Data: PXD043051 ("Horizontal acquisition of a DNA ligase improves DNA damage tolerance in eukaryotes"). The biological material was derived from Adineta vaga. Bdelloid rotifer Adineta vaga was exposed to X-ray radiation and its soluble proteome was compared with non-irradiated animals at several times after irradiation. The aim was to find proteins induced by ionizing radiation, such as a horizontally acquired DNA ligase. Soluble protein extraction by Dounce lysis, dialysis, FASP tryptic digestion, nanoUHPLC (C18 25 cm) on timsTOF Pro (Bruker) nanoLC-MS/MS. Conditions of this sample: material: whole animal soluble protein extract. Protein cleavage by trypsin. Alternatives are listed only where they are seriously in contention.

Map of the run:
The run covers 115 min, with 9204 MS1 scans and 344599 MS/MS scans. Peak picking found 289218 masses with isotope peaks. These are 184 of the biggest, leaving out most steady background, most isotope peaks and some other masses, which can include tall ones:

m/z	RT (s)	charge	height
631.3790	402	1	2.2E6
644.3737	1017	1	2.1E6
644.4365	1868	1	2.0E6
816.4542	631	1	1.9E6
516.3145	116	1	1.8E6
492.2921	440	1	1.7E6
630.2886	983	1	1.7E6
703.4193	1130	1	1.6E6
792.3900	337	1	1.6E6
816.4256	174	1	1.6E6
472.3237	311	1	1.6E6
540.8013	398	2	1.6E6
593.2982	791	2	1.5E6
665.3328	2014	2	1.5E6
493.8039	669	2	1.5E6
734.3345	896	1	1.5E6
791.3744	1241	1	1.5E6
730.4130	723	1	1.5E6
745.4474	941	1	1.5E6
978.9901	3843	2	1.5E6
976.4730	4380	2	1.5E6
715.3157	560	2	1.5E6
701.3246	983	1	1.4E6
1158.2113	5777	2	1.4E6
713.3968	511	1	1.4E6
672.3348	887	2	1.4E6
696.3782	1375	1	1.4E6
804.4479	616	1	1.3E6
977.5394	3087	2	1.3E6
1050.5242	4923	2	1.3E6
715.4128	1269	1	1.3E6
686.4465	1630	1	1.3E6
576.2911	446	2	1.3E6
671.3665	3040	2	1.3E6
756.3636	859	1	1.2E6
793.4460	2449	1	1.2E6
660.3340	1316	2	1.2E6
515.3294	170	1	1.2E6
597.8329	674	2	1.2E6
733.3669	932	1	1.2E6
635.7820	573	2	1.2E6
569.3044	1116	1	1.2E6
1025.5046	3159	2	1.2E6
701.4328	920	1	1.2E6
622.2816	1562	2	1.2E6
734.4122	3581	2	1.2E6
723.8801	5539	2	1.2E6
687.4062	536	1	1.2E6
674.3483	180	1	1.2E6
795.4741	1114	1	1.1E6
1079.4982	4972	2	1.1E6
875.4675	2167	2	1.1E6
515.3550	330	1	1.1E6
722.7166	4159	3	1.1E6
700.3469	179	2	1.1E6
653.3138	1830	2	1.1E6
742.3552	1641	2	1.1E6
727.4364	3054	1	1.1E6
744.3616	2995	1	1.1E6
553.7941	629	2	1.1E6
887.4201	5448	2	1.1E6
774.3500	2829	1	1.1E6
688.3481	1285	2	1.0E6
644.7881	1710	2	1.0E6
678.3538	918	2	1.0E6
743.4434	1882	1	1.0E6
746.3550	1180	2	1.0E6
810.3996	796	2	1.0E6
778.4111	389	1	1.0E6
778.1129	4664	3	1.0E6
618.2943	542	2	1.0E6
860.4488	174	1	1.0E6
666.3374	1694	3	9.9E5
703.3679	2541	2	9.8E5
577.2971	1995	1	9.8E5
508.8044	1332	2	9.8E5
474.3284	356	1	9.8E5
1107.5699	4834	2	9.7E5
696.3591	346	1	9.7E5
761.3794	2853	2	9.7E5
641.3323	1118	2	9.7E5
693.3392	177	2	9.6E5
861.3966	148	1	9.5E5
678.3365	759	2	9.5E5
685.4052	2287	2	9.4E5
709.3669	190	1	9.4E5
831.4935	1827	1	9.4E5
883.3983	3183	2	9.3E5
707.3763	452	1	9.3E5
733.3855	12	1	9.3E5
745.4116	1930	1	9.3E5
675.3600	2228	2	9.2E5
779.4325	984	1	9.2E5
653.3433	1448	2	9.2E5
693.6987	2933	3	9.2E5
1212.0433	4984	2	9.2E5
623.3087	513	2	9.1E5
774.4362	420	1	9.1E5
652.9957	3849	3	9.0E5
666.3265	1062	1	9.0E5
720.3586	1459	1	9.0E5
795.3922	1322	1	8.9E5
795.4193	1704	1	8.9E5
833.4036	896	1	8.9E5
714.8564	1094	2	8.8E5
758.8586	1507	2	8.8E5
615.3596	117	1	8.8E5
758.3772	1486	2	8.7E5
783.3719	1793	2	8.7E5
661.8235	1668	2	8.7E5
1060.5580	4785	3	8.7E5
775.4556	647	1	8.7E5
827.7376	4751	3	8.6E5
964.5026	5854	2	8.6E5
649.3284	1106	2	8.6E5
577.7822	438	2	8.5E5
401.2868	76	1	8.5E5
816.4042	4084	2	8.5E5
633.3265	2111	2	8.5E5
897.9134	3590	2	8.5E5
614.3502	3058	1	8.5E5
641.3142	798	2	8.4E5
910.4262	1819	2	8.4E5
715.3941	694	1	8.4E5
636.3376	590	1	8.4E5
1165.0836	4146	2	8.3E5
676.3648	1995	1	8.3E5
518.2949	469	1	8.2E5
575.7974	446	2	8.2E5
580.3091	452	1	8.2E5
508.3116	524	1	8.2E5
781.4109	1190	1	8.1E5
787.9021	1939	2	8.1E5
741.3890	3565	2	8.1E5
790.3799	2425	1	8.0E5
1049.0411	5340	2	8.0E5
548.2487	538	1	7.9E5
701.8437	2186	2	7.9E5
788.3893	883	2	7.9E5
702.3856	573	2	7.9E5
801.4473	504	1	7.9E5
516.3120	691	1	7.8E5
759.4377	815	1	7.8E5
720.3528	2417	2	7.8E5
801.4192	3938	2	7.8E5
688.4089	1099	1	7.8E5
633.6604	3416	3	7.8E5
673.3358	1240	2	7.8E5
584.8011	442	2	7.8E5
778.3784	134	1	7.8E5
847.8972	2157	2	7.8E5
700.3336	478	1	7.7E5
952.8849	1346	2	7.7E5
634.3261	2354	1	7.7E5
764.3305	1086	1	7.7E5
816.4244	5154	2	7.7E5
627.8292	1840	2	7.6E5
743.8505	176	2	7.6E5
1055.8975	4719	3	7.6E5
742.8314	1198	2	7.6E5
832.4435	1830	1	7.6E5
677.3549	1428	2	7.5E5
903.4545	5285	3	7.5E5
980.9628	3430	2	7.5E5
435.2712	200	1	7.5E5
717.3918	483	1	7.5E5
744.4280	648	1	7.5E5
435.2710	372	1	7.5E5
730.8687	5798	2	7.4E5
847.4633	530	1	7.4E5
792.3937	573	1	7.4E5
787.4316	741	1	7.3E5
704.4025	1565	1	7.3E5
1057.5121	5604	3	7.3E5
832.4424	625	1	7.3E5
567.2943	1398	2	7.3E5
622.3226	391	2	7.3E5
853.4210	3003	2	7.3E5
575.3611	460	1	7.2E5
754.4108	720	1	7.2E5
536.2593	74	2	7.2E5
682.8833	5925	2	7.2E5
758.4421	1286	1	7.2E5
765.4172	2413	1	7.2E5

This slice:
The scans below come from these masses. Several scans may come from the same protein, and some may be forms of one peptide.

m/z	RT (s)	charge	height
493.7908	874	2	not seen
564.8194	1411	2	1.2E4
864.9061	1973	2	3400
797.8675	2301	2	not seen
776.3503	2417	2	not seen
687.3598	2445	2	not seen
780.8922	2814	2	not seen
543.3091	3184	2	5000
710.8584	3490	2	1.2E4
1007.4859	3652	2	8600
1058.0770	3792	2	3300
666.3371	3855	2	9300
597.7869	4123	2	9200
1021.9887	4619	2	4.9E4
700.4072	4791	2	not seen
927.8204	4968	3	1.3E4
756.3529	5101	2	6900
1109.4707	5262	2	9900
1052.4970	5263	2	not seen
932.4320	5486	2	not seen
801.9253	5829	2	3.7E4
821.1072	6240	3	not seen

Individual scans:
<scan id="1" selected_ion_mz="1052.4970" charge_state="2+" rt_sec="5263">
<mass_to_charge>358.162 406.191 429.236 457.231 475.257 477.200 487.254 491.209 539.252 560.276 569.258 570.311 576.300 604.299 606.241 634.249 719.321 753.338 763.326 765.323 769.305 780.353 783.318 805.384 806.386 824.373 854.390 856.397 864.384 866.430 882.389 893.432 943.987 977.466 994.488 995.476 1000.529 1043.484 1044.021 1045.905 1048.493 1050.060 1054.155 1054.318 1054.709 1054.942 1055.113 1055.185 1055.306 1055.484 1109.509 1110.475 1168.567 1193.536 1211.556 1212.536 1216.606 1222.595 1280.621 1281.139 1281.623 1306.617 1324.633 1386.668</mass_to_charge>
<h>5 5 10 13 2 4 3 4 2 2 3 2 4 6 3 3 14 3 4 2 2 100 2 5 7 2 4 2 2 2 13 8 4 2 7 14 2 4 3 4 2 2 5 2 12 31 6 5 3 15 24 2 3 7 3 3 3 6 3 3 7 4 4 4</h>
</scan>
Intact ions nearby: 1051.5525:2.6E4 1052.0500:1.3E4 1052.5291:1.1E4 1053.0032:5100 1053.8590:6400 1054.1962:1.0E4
Putative peptide: IEDVFDYIDTIPNYDSGK [secure]
From: a variant or close relative of AAA+ ATPase domain-containing protein (EDS130_LOCUS10542, A0A814APE8, Adineta ricciae)
Ions assigned: {"b3": 358.162, "y4": 406.191, "a4": 429.236, "b4": 457.231, "internal DVFD": 477.200, "internal FDYI": 539.252, "y5": 569.258, "a5": 576.300, "b5": 604.299, "internal PNYDSG": 634.249, "b6": 719.321, "y7-NH3": 763.326, "y7": 780.353, "y14 2+": 824.373, "a7": 854.390, "b7-H2O": 864.384, "b7": 882.389, "y8": 893.432, "b8-H2O": 977.466, "y9": 994.488, "b8": 995.476, "parent-H2O 2+": 1043.484, "y10": 1109.509, "b10-H2O": 1193.536, "b10": 1211.556, "y11": 1222.595, "b11-H2O": 1306.617, "b11": 1324.633}

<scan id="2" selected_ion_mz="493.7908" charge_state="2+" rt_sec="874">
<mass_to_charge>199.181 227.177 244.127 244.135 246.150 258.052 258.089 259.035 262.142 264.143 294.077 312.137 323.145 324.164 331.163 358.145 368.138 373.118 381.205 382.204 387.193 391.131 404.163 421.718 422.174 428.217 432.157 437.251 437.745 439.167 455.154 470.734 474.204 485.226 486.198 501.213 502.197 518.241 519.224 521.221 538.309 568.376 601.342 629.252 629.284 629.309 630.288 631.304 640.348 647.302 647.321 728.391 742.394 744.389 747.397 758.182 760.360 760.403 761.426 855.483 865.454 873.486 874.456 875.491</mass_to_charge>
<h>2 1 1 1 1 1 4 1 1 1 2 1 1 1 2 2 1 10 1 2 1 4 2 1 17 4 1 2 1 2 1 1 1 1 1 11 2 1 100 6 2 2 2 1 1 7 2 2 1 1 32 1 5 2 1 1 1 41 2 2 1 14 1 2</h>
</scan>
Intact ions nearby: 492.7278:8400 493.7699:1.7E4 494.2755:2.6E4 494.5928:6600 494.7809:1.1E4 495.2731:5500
Putative peptide: ILLKPC(cam)DK [secure]
From: AAA+ ATPase domain-containing protein (EDS130_LOCUS10542, A0A814APE8, Adineta ricciae)
Ions assigned: {"a2": 199.181, "b2": 227.177, "y2-H2O": 244.127, "y2": 262.142, "y5 2+": 324.164, "internal PC(cam)D": 373.118, "y3-H2O": 404.163, "y3": 422.174, "y7 2+": 437.251, "y4-H2O": 501.213, "y4-NH3": 502.197, "y4": 519.224, "y5-H2O": 629.309, "y5-NH3": 630.288, "y5": 647.321, "y6-H2O": 742.394, "y6": 760.403, "y7-H2O": 855.483, "y7": 873.486}

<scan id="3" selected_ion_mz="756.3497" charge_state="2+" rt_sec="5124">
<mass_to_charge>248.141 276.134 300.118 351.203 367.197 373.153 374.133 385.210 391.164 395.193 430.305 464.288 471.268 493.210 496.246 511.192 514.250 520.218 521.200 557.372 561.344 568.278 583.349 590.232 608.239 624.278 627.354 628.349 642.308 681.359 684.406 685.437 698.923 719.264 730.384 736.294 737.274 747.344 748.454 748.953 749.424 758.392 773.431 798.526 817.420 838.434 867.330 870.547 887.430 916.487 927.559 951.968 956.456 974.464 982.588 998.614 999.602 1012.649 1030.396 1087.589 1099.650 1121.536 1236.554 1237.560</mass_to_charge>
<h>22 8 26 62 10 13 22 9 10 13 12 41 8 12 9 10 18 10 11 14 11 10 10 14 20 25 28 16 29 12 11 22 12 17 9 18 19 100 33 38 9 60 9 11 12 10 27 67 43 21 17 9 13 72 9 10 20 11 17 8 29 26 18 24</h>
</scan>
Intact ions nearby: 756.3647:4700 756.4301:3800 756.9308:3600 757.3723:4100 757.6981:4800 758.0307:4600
Putative peptide: QFDFSEMYIFGK [secure]
From: AAA+ ATPase domain-containing protein (EDS130_LOCUS10542, A0A814APE8, Adineta ricciae)
Ions assigned: {"a2": 248.141, "b2": 276.134, "y3": 351.203, "b3-H2O": 373.153, "b3-NH3": 374.133, "b3": 391.164, "y4": 464.288, "b4-H2O": 520.218, "b4-NH3": 521.200, "b5-NH3": 608.239, "y5": 627.354, "b6-H2O": 736.294, "b6-NH3": 737.274, "parent-H2O 2+": 747.344, "y6": 758.392, "b7-H2O": 867.330, "y7": 887.430, "y8-H2O": 956.456, "y8": 974.464, "b8-H2O": 1030.396, "y9": 1121.536, "y10": 1236.554, "y10 13C": 1237.560}
Probably mixed in: DPSLTQPVIMGLLK [z=2] - b3 300.118, y4 430.305, b5 514.250, y5 561.344, b6 642.308, b8 838.434, y8 870.547, y9 998.614, y10 1099.650

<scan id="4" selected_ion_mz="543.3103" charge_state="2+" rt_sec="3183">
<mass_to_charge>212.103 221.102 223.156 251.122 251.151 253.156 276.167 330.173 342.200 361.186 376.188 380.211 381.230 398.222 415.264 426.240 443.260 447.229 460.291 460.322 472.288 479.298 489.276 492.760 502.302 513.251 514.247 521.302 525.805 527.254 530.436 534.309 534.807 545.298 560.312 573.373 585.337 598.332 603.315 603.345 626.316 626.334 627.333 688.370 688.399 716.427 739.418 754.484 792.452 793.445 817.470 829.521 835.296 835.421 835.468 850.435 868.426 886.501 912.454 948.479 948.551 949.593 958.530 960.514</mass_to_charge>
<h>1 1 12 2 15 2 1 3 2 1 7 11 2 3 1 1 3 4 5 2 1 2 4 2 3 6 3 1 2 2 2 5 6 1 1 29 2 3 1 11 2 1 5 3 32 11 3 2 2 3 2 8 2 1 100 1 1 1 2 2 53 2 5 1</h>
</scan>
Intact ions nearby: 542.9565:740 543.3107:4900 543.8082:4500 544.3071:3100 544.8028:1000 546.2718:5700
Putative peptide: HLFDIIATR [secure]
From: AAA+ ATPase domain-containing protein (EDS130_LOCUS10542, A0A814APE8, Adineta ricciae)
Ions assigned: {"a2": 223.156, "b2": 251.151, "y2": 276.167, "y3-NH3": 330.173, "internal DII": 342.200, "internal LFD": 376.188, "b3-H2O": 380.211, "b3": 398.222, "y4-NH3": 443.260, "y4": 460.291, "b4": 513.251, "parent-H2O 2+": 534.309, "parent-H2O 2+ 13C": 534.807, "y5": 573.373, "a5": 598.332, "b5": 626.334, "y6": 688.399, "b6": 739.418, "b7-H2O": 792.452, "y7": 835.468, "y8": 948.551}

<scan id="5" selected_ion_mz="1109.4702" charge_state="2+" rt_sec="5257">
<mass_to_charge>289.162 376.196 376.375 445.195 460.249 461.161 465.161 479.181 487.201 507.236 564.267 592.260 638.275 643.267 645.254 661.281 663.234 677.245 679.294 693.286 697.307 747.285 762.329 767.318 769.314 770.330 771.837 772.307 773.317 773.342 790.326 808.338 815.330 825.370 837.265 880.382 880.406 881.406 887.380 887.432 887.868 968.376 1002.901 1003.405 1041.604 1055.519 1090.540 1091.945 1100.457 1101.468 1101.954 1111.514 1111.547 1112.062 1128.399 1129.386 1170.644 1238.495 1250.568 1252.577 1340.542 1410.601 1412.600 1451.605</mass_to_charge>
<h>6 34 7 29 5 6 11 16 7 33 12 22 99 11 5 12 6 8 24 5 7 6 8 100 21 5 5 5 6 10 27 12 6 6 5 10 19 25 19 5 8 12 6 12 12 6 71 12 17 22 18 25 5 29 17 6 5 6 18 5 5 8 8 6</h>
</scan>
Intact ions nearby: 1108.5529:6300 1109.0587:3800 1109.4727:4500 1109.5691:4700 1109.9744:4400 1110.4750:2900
Putative peptide: unknown

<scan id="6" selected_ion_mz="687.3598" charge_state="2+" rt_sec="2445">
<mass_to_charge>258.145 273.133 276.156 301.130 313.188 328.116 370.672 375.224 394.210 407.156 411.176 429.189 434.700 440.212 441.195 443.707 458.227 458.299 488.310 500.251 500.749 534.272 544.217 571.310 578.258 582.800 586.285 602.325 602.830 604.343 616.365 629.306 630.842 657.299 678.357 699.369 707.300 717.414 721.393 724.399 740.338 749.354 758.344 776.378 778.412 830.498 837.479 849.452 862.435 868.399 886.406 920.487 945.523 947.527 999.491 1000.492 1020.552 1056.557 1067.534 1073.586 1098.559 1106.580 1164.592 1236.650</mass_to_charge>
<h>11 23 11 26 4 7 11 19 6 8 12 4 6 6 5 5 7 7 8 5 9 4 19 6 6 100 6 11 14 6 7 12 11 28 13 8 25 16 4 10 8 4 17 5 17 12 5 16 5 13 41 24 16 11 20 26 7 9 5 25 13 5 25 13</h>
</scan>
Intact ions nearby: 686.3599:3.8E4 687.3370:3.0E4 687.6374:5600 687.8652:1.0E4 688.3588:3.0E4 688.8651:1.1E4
Putative peptide: HYQDLTQLVEK [secure]
From: AAA+ ATPase domain-containing protein (EDS130_LOCUS10542, A0A814APE8, Adineta ricciae)
Ions assigned: {"y2-H2O": 258.145, "a2": 273.133, "y2": 276.156, "b2": 301.130, "b6-H2O 2+": 370.672, "y3": 375.224, "internal YQD": 407.156, "b3-H2O": 411.176, "b3": 429.189, "b7-H2O 2+": 434.700, "b7 2+": 443.707, "internal QDLT": 458.227, "y4": 488.310, "b8 2+": 500.251, "b4": 544.217, "y5": 616.365, "a5": 629.306, "b5": 657.299, "parent-H2O 2+": 678.357, "y6": 717.414, "b6-H2O": 740.338, "b6": 758.344, "y7": 830.498, "b7-H2O": 868.399, "b7": 886.406, "y8": 945.523, "b8": 999.491, "y9-NH3": 1056.557, "y9": 1073.586, "b9": 1098.559, "y10": 1236.650}
Probably mixed in: IGPSVAAGC(cam)TSIIK [z=2] - y6 721.393, y7 778.412, y8 849.452, y9 920.487

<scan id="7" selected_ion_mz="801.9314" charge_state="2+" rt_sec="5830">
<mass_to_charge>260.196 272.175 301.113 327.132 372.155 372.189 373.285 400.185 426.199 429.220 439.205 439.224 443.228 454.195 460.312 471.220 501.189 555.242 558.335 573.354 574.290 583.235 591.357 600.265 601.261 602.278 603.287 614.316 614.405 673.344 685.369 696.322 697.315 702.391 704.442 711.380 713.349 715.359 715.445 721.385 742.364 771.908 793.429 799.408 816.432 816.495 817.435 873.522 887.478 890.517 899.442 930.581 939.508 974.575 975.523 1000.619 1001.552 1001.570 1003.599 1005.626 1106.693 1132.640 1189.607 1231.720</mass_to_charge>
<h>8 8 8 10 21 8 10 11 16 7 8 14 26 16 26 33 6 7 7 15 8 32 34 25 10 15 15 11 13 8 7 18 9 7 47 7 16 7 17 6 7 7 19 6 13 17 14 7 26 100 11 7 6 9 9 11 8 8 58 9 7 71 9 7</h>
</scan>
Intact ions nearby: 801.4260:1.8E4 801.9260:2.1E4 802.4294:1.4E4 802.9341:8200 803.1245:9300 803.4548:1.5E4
Putative peptide: AEGNVELWLMSLLK [uncertain]; or AEGNVEIWLMSLLK [uncertain]
From: a variant or close relative of AAA+ ATPase domain-containing protein (EDS130_LOCUS10542, A0A814APE8, Adineta ricciae)
Ions assigned for the first candidate: {"y2": 260.196, "internal EGN": 301.113, "b4": 372.155, "y3": 373.285, "internal EGNV": 400.185, "a5": 443.228, "b5-NH3": 454.195, "y4": 460.312, "b5": 471.220, "y5-H2O": 573.354, "b6-NH3": 583.235, "y5": 591.357, "b6": 600.265, "b7-NH3": 696.322, "y6": 704.442, "b7": 713.349, "parent-NH3 2+": 793.429, "y7": 890.517, "b8": 899.442, "y8": 1003.599, "y9": 1132.640, "y10": 1231.720}

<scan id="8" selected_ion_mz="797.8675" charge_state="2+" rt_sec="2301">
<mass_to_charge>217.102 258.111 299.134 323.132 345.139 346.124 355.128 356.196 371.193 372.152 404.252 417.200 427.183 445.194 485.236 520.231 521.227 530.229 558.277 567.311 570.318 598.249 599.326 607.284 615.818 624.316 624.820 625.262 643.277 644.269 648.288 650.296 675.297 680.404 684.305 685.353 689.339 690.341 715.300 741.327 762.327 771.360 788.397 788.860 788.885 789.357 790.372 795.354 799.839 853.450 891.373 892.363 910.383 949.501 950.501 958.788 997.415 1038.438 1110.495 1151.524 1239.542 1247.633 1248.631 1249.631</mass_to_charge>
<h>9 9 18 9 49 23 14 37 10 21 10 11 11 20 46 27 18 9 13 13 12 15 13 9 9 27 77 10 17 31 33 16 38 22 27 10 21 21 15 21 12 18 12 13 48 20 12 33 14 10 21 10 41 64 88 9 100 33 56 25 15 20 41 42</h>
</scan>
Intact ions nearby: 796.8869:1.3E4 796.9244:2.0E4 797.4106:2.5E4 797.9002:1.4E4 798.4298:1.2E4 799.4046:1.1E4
Putative peptide: INQELSDFQNAC(cam)R [secure]
From: AAA+ ATPase domain-containing protein (EDS130_LOCUS10542, A0A814APE8, Adineta ricciae)
Ions assigned: {"b3": 356.196, "internal QEL": 371.193, "internal NQE": 372.152, "internal ELSD": 445.194, "b4": 485.236, "y4": 520.231, "y5": 648.288, "y11-H2O 2+": 675.297, "y11 2+": 684.305, "b6": 685.353, "y12 2+": 741.327, "parent-H2O 2+": 788.860, "parent-NH3 2+": 789.357, "y6": 795.354, "y7-H2O": 892.363, "y7": 910.383, "y8": 997.415, "y9": 1110.495, "y10": 1239.542}

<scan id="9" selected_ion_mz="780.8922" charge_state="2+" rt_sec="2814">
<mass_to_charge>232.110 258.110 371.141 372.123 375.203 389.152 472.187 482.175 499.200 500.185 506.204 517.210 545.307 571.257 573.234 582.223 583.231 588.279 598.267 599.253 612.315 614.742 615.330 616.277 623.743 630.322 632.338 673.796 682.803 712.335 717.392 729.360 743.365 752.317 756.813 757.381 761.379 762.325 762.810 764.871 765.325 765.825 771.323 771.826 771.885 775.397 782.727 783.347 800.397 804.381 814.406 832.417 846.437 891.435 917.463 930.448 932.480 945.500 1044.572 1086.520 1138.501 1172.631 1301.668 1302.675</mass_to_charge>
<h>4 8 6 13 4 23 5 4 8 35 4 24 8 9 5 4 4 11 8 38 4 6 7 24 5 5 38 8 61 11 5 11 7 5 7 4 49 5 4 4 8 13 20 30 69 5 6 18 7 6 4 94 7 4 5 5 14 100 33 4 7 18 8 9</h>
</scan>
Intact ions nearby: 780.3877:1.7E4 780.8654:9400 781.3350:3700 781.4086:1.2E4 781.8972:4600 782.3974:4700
Putative peptide: QMEQVLAESEQIR [secure]
From: a variant or close relative of AAA+ ATPase domain-containing protein (EDS130_LOCUS10542, A0A814APE8, Adineta ricciae)
Ions assigned: {"a2": 232.110, "internal EQ": 258.110, "b3-H2O": 371.141, "b3-NH3": 372.123, "b3": 389.152, "b4-H2O": 499.200, "b4-NH3": 500.185, "b4": 517.210, "y4": 545.307, "a5": 588.279, "b5-H2O": 598.267, "b5-NH3": 599.253, "b5": 616.277, "y5": 632.338, "b6-NH3": 712.335, "b6": 729.360, "y6-H2O": 743.365, "y6": 761.379, "parent-H2O 2+": 771.885, "b7": 800.397, "y7-H2O": 814.406, "y7": 832.417, "y8": 945.500, "y9": 1044.572, "y10": 1172.631, "y11": 1301.668, "y11 13C": 1302.675}

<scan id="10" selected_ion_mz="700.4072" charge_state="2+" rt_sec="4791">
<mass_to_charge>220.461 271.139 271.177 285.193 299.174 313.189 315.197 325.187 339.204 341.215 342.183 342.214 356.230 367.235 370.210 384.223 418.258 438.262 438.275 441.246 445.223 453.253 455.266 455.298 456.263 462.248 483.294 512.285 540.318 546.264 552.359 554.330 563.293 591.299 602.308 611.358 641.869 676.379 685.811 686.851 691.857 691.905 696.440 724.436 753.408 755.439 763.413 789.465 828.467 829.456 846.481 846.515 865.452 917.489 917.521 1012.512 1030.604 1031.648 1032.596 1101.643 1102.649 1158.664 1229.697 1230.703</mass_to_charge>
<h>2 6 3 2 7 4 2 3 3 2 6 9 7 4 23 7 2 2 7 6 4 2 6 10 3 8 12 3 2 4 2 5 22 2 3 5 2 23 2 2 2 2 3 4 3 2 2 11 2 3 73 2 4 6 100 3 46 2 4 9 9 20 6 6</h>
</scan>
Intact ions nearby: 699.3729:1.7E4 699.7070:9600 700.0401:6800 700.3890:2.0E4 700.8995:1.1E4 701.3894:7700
Putative peptide: VAAGAIAGLLTWTR [secure]
From: a variant or close relative of AAA+ ATPase domain-containing protein (EDS130_LOCUS10542, A0A814APE8, Adineta ricciae)
Ions assigned: {"internal AAGA": 271.139, "a4": 271.177, "b4": 299.174, "internal AGAI": 313.189, "a5": 342.214, "b5": 370.210, "y3-NH3": 445.223, "a6": 455.298, "y3": 462.248, "b6": 483.294, "y4-NH3": 546.264, "b7": 554.330, "y4": 563.293, "b8": 611.358, "y13-H2O 2+": 641.869, "y5": 676.379, "a9": 696.440, "b9": 724.436, "y6": 789.465, "y7-H2O": 828.467, "y7-NH3": 829.456, "y7": 846.481, "y8": 917.521, "y9": 1030.604, "y10": 1101.643, "y10 13C": 1102.649, "y11": 1158.664, "y12": 1229.697, "y12 13C": 1230.703}

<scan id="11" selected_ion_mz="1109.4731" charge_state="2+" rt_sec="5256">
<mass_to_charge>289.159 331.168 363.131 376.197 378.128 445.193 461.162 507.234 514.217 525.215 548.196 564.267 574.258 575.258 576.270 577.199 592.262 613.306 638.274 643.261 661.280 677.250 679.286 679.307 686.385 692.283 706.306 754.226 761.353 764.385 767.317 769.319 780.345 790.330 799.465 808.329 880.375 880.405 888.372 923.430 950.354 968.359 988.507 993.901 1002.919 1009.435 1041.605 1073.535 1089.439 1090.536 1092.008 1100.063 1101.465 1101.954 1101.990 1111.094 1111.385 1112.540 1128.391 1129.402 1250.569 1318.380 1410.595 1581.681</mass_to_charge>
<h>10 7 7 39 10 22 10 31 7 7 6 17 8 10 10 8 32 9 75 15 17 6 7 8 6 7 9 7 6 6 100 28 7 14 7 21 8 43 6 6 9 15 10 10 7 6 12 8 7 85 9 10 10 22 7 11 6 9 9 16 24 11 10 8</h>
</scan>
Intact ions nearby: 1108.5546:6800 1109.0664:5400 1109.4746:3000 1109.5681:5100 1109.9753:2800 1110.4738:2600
Putative peptide: unassigned

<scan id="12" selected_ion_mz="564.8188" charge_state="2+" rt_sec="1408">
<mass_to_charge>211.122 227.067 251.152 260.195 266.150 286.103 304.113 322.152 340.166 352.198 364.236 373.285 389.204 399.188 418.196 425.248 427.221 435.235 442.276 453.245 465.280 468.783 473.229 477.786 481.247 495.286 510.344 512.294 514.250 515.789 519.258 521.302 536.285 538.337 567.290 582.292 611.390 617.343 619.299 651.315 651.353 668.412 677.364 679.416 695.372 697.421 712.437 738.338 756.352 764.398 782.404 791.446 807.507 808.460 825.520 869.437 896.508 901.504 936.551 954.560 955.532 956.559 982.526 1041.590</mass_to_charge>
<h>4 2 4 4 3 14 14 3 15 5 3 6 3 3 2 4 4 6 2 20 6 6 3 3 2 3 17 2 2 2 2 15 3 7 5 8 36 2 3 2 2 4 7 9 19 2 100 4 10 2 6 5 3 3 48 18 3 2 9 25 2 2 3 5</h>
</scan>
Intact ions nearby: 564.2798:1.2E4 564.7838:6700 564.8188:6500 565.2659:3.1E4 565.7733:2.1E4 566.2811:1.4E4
Putative peptide: SSEITTHLIK [secure]
From: AAA+ ATPase domain-containing protein (EDS130_LOCUS10542, A0A814APE8, Adineta ricciae)
Ions assigned: {"internal HL": 251.152, "y2": 260.195, "b3-H2O": 286.103, "b3": 304.113, "internal THL": 352.198, "internal HLI": 364.236, "y3": 373.285, "b4-H2O": 399.188, "internal ITTH": 453.245, "internal THLI": 465.280, "y8-H2O 2+": 468.783, "y8 2+": 477.786, "y4": 510.344, "y9-H2O 2+": 512.294, "y9 2+": 521.302, "y5": 611.390, "b6": 619.299, "y6": 712.437, "b7-H2O": 738.338, "b7": 756.352, "y7-H2O": 807.507, "y7": 825.520, "b8": 869.437, "y8-H2O": 936.551, "y8": 954.560, "b9": 982.526, "y9": 1041.590}

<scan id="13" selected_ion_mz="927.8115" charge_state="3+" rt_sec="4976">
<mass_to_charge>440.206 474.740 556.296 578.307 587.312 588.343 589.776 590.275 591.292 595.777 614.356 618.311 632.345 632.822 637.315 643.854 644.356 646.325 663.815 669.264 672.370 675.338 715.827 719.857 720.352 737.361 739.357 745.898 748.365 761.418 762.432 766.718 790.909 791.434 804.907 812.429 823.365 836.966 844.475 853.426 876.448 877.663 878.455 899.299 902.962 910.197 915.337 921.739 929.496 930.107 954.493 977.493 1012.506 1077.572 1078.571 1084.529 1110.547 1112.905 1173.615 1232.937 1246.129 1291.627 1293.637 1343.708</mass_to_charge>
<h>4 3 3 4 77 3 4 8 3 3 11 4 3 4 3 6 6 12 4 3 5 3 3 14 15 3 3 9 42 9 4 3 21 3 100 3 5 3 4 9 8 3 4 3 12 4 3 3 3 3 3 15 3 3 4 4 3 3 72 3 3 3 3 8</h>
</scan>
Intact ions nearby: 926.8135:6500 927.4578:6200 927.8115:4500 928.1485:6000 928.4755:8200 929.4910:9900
Putative peptide: KFETYH(ox)GGELLFGLPVTDFPQLEK [outside chance]
From: a variant or close relative of AAA+ ATPase domain-containing protein (EDS130_LOCUS10542, A0A814APE8, Adineta ricciae), if the peptide is right
Ions assigned: {"b7 2+": 440.206, "y10-H2O 2+": 578.307, "y10 2+": 587.312, "b10 2+": 589.776, "y5": 614.356, "b11-H2O 2+": 637.315, "y11 2+": 643.854, "y11 2+ 13C": 644.356, "b11 2+": 646.325, "y12 2+": 672.370, "b12 2+": 719.857, "b12 2+ 13C": 720.352, "b13-H2O 2+": 739.357, "y13 2+": 745.898, "b13 2+": 748.365, "y6": 761.418, "b14 2+": 804.907, "b15 2+": 853.426, "y7": 876.448, "b16 2+": 902.962, "y8": 977.493, "b19 2+": 1084.529, "y10": 1173.615, "b11": 1291.627, "y12": 1343.708}

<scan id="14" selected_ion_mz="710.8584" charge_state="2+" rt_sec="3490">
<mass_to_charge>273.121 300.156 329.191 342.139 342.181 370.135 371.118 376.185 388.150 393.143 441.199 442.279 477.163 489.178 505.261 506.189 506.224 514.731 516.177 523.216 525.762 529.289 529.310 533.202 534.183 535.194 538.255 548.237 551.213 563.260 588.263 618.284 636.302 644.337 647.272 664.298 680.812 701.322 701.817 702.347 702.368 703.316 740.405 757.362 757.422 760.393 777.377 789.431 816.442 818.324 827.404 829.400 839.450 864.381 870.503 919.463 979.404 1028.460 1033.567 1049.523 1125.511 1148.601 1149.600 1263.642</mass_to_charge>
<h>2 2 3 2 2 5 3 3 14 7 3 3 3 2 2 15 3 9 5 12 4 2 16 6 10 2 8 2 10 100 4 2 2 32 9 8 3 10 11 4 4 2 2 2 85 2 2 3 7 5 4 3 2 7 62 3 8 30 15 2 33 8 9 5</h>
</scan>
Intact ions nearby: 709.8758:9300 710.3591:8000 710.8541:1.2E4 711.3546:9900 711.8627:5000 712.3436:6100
Putative peptide: SANDYIIDSLGPR [secure]
From: a variant or close relative of AAA+ ATPase domain-containing protein (EDS130_LOCUS10542, A0A814APE8, Adineta ricciae)
Ions assigned: {"b3": 273.121, "y3": 329.191, "b4-H2O": 370.135, "b4-NH3": 371.118, "b4": 388.150, "internal NDY": 393.143, "y4": 442.279, "internal NDYI": 506.224, "a5": 523.216, "y5": 529.310, "b5-H2O": 533.202, "b5-NH3": 534.183, "b5": 551.213, "a6": 636.302, "y6": 644.337, "b6-NH3": 647.272, "b6": 664.298, "parent-NH3 2+": 702.347, "y7-NH3": 740.405, "y7": 757.422, "b7": 777.377, "y8": 870.503, "y9": 1033.567, "y10": 1148.601, "y10 13C": 1149.600}

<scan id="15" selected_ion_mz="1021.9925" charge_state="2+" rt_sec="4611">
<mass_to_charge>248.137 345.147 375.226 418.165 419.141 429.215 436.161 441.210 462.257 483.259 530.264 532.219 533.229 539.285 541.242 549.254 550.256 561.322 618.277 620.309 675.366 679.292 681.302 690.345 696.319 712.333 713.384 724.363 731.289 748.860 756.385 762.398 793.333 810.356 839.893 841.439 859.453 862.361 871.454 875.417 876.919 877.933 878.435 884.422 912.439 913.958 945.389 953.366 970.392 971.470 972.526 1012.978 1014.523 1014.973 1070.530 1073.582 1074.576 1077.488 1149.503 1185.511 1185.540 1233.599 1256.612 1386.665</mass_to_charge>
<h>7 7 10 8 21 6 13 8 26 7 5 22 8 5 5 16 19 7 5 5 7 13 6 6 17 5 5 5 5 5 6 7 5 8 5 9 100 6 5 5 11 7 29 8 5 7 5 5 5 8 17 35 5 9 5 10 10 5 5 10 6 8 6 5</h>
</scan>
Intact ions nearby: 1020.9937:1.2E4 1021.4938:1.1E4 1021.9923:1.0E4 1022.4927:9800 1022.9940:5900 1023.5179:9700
Putative peptide: QFC(cam)IFNC(cam)TLPSNVSIDK [secure]
From: a variant or close relative of AAA+ ATPase domain-containing protein (EDS130_LOCUS10542, A0A814APE8, Adineta ricciae)
Ions assigned: {"a2": 248.137, "y3": 375.226, "b3-NH3": 419.141, "b3": 436.161, "y4": 462.257, "b4-NH3": 532.219, "b4": 549.254, "y5": 561.322, "y6": 675.366, "b5-NH3": 679.292, "b5": 696.319, "y7": 762.398, "b6-NH3": 793.333, "b6": 810.356, "y8-H2O": 841.439, "y8": 859.453, "y15-H2O 2+": 875.417, "y15 2+": 884.422, "b7-NH3": 953.366, "b7": 970.392, "y9": 972.526, "parent-H2O 2+": 1012.978, "y10": 1073.582, "y10 13C": 1074.576, "y11": 1233.599}

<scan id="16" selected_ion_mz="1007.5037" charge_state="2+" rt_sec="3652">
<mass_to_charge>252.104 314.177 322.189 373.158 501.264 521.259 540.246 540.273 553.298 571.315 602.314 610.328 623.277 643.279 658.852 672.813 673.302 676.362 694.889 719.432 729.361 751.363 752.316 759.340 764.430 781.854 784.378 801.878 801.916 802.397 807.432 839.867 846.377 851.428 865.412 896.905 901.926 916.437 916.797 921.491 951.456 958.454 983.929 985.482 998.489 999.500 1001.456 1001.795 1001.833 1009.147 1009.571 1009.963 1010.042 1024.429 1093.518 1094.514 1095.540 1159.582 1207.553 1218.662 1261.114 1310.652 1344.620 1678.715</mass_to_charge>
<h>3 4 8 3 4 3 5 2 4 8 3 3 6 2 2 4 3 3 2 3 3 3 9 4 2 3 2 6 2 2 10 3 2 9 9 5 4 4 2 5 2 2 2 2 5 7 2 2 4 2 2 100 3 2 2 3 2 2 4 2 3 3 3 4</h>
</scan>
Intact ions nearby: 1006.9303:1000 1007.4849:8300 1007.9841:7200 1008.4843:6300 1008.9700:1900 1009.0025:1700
Putative peptide: IAEVTGVHNLDIEADDFR [secure]
From: AAA+ ATPase domain-containing protein (EDS130_LOCUS10542, A0A814APE8, Adineta ricciae)
Ions assigned: {"b3": 314.177, "y2": 322.189, "b6-H2O": 553.298, "b6": 571.315, "y5": 623.277, "y11 2+": 672.813, "y6": 752.316, "b8": 807.432, "y7": 865.412, "b9": 921.491, "parent-H2O 2+": 998.489, "y9": 1093.518, "y9 13C": 1094.514, "y10": 1207.553, "y11": 1344.620}

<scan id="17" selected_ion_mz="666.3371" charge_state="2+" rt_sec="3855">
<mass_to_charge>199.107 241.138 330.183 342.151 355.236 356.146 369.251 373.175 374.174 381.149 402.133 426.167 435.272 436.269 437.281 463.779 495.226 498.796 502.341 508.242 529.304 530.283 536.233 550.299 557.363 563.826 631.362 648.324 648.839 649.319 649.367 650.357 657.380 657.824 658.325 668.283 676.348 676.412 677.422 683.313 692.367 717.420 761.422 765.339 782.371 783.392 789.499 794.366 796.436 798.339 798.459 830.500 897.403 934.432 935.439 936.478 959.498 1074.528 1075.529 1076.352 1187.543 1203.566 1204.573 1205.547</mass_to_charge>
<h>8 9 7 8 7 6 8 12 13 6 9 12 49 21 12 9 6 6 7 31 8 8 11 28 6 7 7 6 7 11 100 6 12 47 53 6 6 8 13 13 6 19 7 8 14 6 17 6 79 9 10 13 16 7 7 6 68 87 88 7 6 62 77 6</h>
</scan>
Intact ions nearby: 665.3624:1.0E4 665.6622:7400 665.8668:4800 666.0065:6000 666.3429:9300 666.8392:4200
Putative peptide: KEDYFVDFLR [secure]
From: a variant or close relative of AAA+ ATPase domain-containing protein (EDS130_LOCUS10542, A0A814APE8, Adineta ricciae)
Ions assigned: {"b5 2+": 342.151, "b3-NH3": 356.146, "b3": 373.175, "internal DYF": 426.167, "y3": 435.272, "a4": 508.242, "b4": 536.233, "y4": 550.299, "y5-H2O": 631.362, "y5": 649.367, "parent-NH3 2+": 657.824, "parent-NH3 2+ 13C": 658.325, "b5": 683.313, "b6-NH3": 765.339, "b6": 782.371, "y6": 796.436, "b7": 897.403, "y7": 959.498, "y8": 1074.528, "y8 13C": 1075.529, "y9": 1203.566, "y9 13C": 1204.573}

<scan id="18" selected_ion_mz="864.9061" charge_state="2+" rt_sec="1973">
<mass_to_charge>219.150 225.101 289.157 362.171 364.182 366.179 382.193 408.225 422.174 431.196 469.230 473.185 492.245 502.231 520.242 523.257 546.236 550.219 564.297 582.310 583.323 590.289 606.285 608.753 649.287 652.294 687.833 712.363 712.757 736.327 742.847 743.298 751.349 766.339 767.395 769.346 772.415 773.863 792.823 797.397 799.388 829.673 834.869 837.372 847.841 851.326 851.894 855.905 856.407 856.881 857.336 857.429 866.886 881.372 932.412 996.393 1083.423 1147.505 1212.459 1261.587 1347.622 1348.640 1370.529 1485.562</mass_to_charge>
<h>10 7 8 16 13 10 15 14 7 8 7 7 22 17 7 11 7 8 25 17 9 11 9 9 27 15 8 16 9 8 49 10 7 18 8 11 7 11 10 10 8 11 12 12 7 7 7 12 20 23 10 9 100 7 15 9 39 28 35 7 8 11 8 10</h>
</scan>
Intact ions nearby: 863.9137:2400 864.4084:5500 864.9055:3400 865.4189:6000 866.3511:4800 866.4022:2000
Putative peptide: MIHSISQYYNTSER [secure]
From: AAA+ ATPase domain-containing protein (EDS130_LOCUS10542, A0A814APE8, Adineta ricciae)
Ions assigned: {"b3-H2O": 364.182, "b3": 382.193, "b4": 469.230, "y4": 492.245, "b5-H2O": 564.297, "b5": 582.310, "y5": 606.285, "y12 2+": 742.847, "y6-H2O": 751.349, "y6": 769.346, "b7": 797.397, "y13 2+": 799.388, "parent-H2O 2+": 855.905, "parent-NH3 2+": 856.407, "y7": 932.412, "y9": 1147.505, "y11": 1347.622}

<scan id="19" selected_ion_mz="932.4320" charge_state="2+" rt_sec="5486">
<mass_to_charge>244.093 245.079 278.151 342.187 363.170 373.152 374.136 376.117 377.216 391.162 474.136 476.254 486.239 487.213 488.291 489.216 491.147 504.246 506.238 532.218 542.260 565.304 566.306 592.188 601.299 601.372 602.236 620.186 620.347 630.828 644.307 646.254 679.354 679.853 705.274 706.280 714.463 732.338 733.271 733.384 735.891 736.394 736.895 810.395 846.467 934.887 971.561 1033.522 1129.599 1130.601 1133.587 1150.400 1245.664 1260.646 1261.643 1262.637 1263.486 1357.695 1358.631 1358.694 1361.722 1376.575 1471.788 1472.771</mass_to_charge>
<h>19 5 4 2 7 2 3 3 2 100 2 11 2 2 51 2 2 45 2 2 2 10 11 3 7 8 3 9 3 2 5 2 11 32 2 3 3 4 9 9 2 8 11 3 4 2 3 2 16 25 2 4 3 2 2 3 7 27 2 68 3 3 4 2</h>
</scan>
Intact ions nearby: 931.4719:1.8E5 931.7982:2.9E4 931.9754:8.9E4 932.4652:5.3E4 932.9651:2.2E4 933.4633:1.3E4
Putative peptide: DEMDEIC(cam)QELIPIMK [secure]
From: a variant or close relative of AAA+ ATPase domain-containing protein (EDS130_LOCUS10542, A0A814APE8, Adineta ricciae)
Ions assigned: {"b2": 245.079, "y2": 278.151, "internal PIM": 342.187, "b3": 376.117, "y4": 488.291, "b4": 491.147, "y9 2+": 566.306, "a5": 592.188, "y5": 601.372, "b5": 620.186, "a6": 705.274, "y6": 714.463, "b6": 733.271, "y13 2+": 810.395, "y8": 971.561, "b9": 1150.400, "b10": 1263.486, "b11": 1376.575}

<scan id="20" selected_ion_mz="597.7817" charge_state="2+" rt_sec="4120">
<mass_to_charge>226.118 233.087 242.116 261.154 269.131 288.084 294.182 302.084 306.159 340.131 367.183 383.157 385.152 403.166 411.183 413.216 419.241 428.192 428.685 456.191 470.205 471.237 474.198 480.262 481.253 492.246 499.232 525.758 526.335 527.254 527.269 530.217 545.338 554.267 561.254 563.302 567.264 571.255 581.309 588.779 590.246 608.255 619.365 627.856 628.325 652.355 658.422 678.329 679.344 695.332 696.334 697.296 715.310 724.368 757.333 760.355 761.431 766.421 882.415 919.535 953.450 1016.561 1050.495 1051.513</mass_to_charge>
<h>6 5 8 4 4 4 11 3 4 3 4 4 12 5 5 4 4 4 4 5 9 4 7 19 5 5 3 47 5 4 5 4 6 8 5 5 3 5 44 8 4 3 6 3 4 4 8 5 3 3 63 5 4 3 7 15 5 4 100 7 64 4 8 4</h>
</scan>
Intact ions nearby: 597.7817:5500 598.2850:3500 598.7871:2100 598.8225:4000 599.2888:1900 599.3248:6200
Putative peptide: SGPAWDTWFK [secure]
From: a variant or close relative of AAA+ ATPase domain-containing protein (EDS130_LOCUS10542, A0A814APE8, Adineta ricciae)
Ions assigned: {"internal GPA": 226.118, "b3": 242.116, "y2": 294.182, "internal PAWD": 470.205, "a5": 471.237, "internal AWDT": 474.198, "y3": 480.262, "b5": 499.232, "y8 2+": 525.758, "y9 2+": 554.267, "y4-H2O": 563.302, "internal PAWDT": 571.255, "y4": 581.309, "parent-H2O 2+": 588.779, "y5-H2O": 678.329, "y5": 696.334, "b7-H2O": 697.296, "b7": 715.310, "internal PAWDTW": 757.333, "y6": 882.415, "y7": 953.450, "y8": 1050.495}

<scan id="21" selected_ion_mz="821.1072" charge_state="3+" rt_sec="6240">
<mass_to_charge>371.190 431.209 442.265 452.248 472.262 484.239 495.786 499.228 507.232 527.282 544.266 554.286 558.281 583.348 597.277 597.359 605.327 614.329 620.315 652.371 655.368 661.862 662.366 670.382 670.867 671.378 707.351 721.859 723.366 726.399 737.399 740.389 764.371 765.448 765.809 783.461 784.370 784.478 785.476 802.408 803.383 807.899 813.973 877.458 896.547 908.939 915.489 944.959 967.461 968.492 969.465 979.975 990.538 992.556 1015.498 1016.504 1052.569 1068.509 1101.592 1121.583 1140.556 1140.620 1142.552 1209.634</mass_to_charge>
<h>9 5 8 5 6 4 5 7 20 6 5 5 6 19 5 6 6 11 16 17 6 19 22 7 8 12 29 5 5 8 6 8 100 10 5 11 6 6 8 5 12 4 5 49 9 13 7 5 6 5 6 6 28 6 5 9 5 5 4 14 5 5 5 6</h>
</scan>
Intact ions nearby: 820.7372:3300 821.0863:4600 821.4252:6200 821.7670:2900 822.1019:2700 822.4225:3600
Putative peptide: IQEVISLLEDSLMLLGSLMSNR [secure]
From: a variant or close relative of AAA+ ATPase domain-containing protein (EDS130_LOCUS10542, A0A814APE8, Adineta ricciae)
Ions assigned: {"b3": 371.190, "b4-H2O": 452.248, "y4": 507.232, "b5": 583.348, "y5": 620.315, "b6-H2O": 652.371, "b6": 670.382, "y6": 707.351, "y7": 764.371, "b7-H2O": 765.448, "b7": 783.461, "y8": 877.458, "b8": 896.547, "y9": 990.538, "y20-H2O 2+": 1101.592, "y10": 1121.583, "b10": 1140.620, "b11-H2O": 1209.634}

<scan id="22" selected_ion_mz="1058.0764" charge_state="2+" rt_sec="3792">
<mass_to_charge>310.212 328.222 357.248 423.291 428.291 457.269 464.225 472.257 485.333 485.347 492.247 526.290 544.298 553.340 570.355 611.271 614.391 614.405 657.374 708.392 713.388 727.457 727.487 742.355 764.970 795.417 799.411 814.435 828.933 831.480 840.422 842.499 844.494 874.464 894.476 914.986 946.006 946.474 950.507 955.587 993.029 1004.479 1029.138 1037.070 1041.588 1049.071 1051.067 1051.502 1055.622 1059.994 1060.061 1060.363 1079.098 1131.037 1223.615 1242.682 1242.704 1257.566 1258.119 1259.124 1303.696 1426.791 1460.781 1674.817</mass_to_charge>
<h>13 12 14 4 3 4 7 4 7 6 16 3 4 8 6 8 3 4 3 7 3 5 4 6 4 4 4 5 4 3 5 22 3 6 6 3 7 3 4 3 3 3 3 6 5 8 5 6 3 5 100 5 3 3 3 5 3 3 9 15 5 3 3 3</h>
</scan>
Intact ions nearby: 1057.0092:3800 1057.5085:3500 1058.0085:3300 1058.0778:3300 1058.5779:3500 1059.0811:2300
Putative peptide: unidentified

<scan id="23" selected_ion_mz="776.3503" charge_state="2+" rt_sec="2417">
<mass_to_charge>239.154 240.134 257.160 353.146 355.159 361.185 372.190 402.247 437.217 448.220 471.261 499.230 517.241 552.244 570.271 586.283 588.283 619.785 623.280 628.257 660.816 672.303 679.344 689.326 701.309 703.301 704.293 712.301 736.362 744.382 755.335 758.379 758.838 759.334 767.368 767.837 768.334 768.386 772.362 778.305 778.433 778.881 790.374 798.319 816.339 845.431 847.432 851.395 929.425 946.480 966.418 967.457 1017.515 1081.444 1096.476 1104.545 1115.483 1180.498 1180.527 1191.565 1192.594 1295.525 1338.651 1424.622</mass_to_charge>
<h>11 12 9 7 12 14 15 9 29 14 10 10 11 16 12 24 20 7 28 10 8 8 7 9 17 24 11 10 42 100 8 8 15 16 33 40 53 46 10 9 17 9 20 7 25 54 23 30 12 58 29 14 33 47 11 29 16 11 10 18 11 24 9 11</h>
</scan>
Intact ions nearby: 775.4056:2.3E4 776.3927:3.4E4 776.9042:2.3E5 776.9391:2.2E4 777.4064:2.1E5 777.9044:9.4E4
Putative peptide: KQDVDDDLADFDR [secure]
From: AAA+ ATPase domain-containing protein (EDS130_LOCUS10542, A0A814APE8, Adineta ricciae)
Ions assigned: {"b2-H2O": 239.154, "b2-NH3": 240.134, "b2": 257.160, "b3-NH3": 355.159, "b3": 372.190, "y3": 437.217, "b4": 471.261, "y4": 552.244, "b5": 586.283, "y5": 623.280, "b6": 701.309, "y12-H2O 2+": 703.301, "y12 2+": 712.301, "y6": 736.362, "parent-NH3 2+": 767.837, "parent-NH3 2+ 13C": 768.334, "b7-H2O": 798.319, "b7": 816.339, "y7": 851.395, "b8": 929.425, "y8": 966.418, "y9": 1081.444, "b10": 1115.483, "y10": 1180.498, "y11": 1295.525}
Probably mixed in: VNFSSATTPNMVQR [z=2] - b3 361.185, y3 402.247, b4 448.220, y6 744.382, y7 845.431, y8 946.480, y9 1017.515, y10 1104.545, y12 1338.651

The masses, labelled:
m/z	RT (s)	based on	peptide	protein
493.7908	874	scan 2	ILLKPC(cam)DK	AAA+ ATPase domain-containing protein (A0A814APE8)
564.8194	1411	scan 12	SSEITTHLIK	AAA+ ATPase domain-containing protein (A0A814APE8)
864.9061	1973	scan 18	MIHSISQYYNTSER	AAA+ ATPase domain-containing protein (A0A814APE8)
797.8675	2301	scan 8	INQELSDFQNAC(cam)R	AAA+ ATPase domain-containing protein (A0A814APE8)
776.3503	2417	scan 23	KQDVDDDLADFDR	AAA+ ATPase domain-containing protein (A0A814APE8)
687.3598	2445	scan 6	HYQDLTQLVEK	AAA+ ATPase domain-containing protein (A0A814APE8)
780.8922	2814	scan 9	QMEQVLAESEQIR	a variant or close relative of AAA+ ATPase domain-containing protein (A0A814APE8)
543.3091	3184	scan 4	HLFDIIATR	AAA+ ATPase domain-containing protein (A0A814APE8)
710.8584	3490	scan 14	SANDYIIDSLGPR	a variant or close relative of AAA+ ATPase domain-containing protein (A0A814APE8)
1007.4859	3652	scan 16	IAEVTGVHNLDIEADDFR	AAA+ ATPase domain-containing protein (A0A814APE8)
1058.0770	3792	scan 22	not assigned	-
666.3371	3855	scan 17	KEDYFVDFLR	a variant or close relative of AAA+ ATPase domain-containing protein (A0A814APE8)
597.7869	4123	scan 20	SGPAWDTWFK	a variant or close relative of AAA+ ATPase domain-containing protein (A0A814APE8)
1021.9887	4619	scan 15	QFC(cam)IFNC(cam)TLPSNVSIDK	a variant or close relative of AAA+ ATPase domain-containing protein (A0A814APE8)
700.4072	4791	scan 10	VAAGAIAGLLTWTR	a variant or close relative of AAA+ ATPase domain-containing protein (A0A814APE8)
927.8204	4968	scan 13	KFETYH(ox)GGELLFGLPVTDFPQLEK (only a guess)	a variant or close relative of AAA+ ATPase domain-containing protein (A0A814APE8), if the peptide is right
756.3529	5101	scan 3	QFDFSEMYIFGK	AAA+ ATPase domain-containing protein (A0A814APE8)
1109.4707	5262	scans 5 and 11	not assigned	-
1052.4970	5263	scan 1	IEDVFDYIDTIPNYDSGK	a variant or close relative of AAA+ ATPase domain-containing protein (A0A814APE8)
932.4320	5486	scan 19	DEMDEIC(cam)QELIPIMK	a variant or close relative of AAA+ ATPase domain-containing protein (A0A814APE8)
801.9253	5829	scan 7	AEGNVELWLMSLLK (I or L uncertain)	a variant or close relative of AAA+ ATPase domain-containing protein (A0A814APE8)
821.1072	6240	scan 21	IQEVISLLEDSLMLLGSLMSNR	a variant or close relative of AAA+ ATPase domain-containing protein (A0A814APE8)

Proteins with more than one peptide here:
- Scans 1, 2, 3, 4, 6, 7, 8, 9, 10, 12, 14, 15, 16, 17, 18, 19, 20, 21 and 23: 19 peptides of AAA+ ATPase domain-containing protein (EDS130_LOCUS10542, A0A814APE8, Adineta ricciae) or of its close relatives. Scan 13 may belong here too.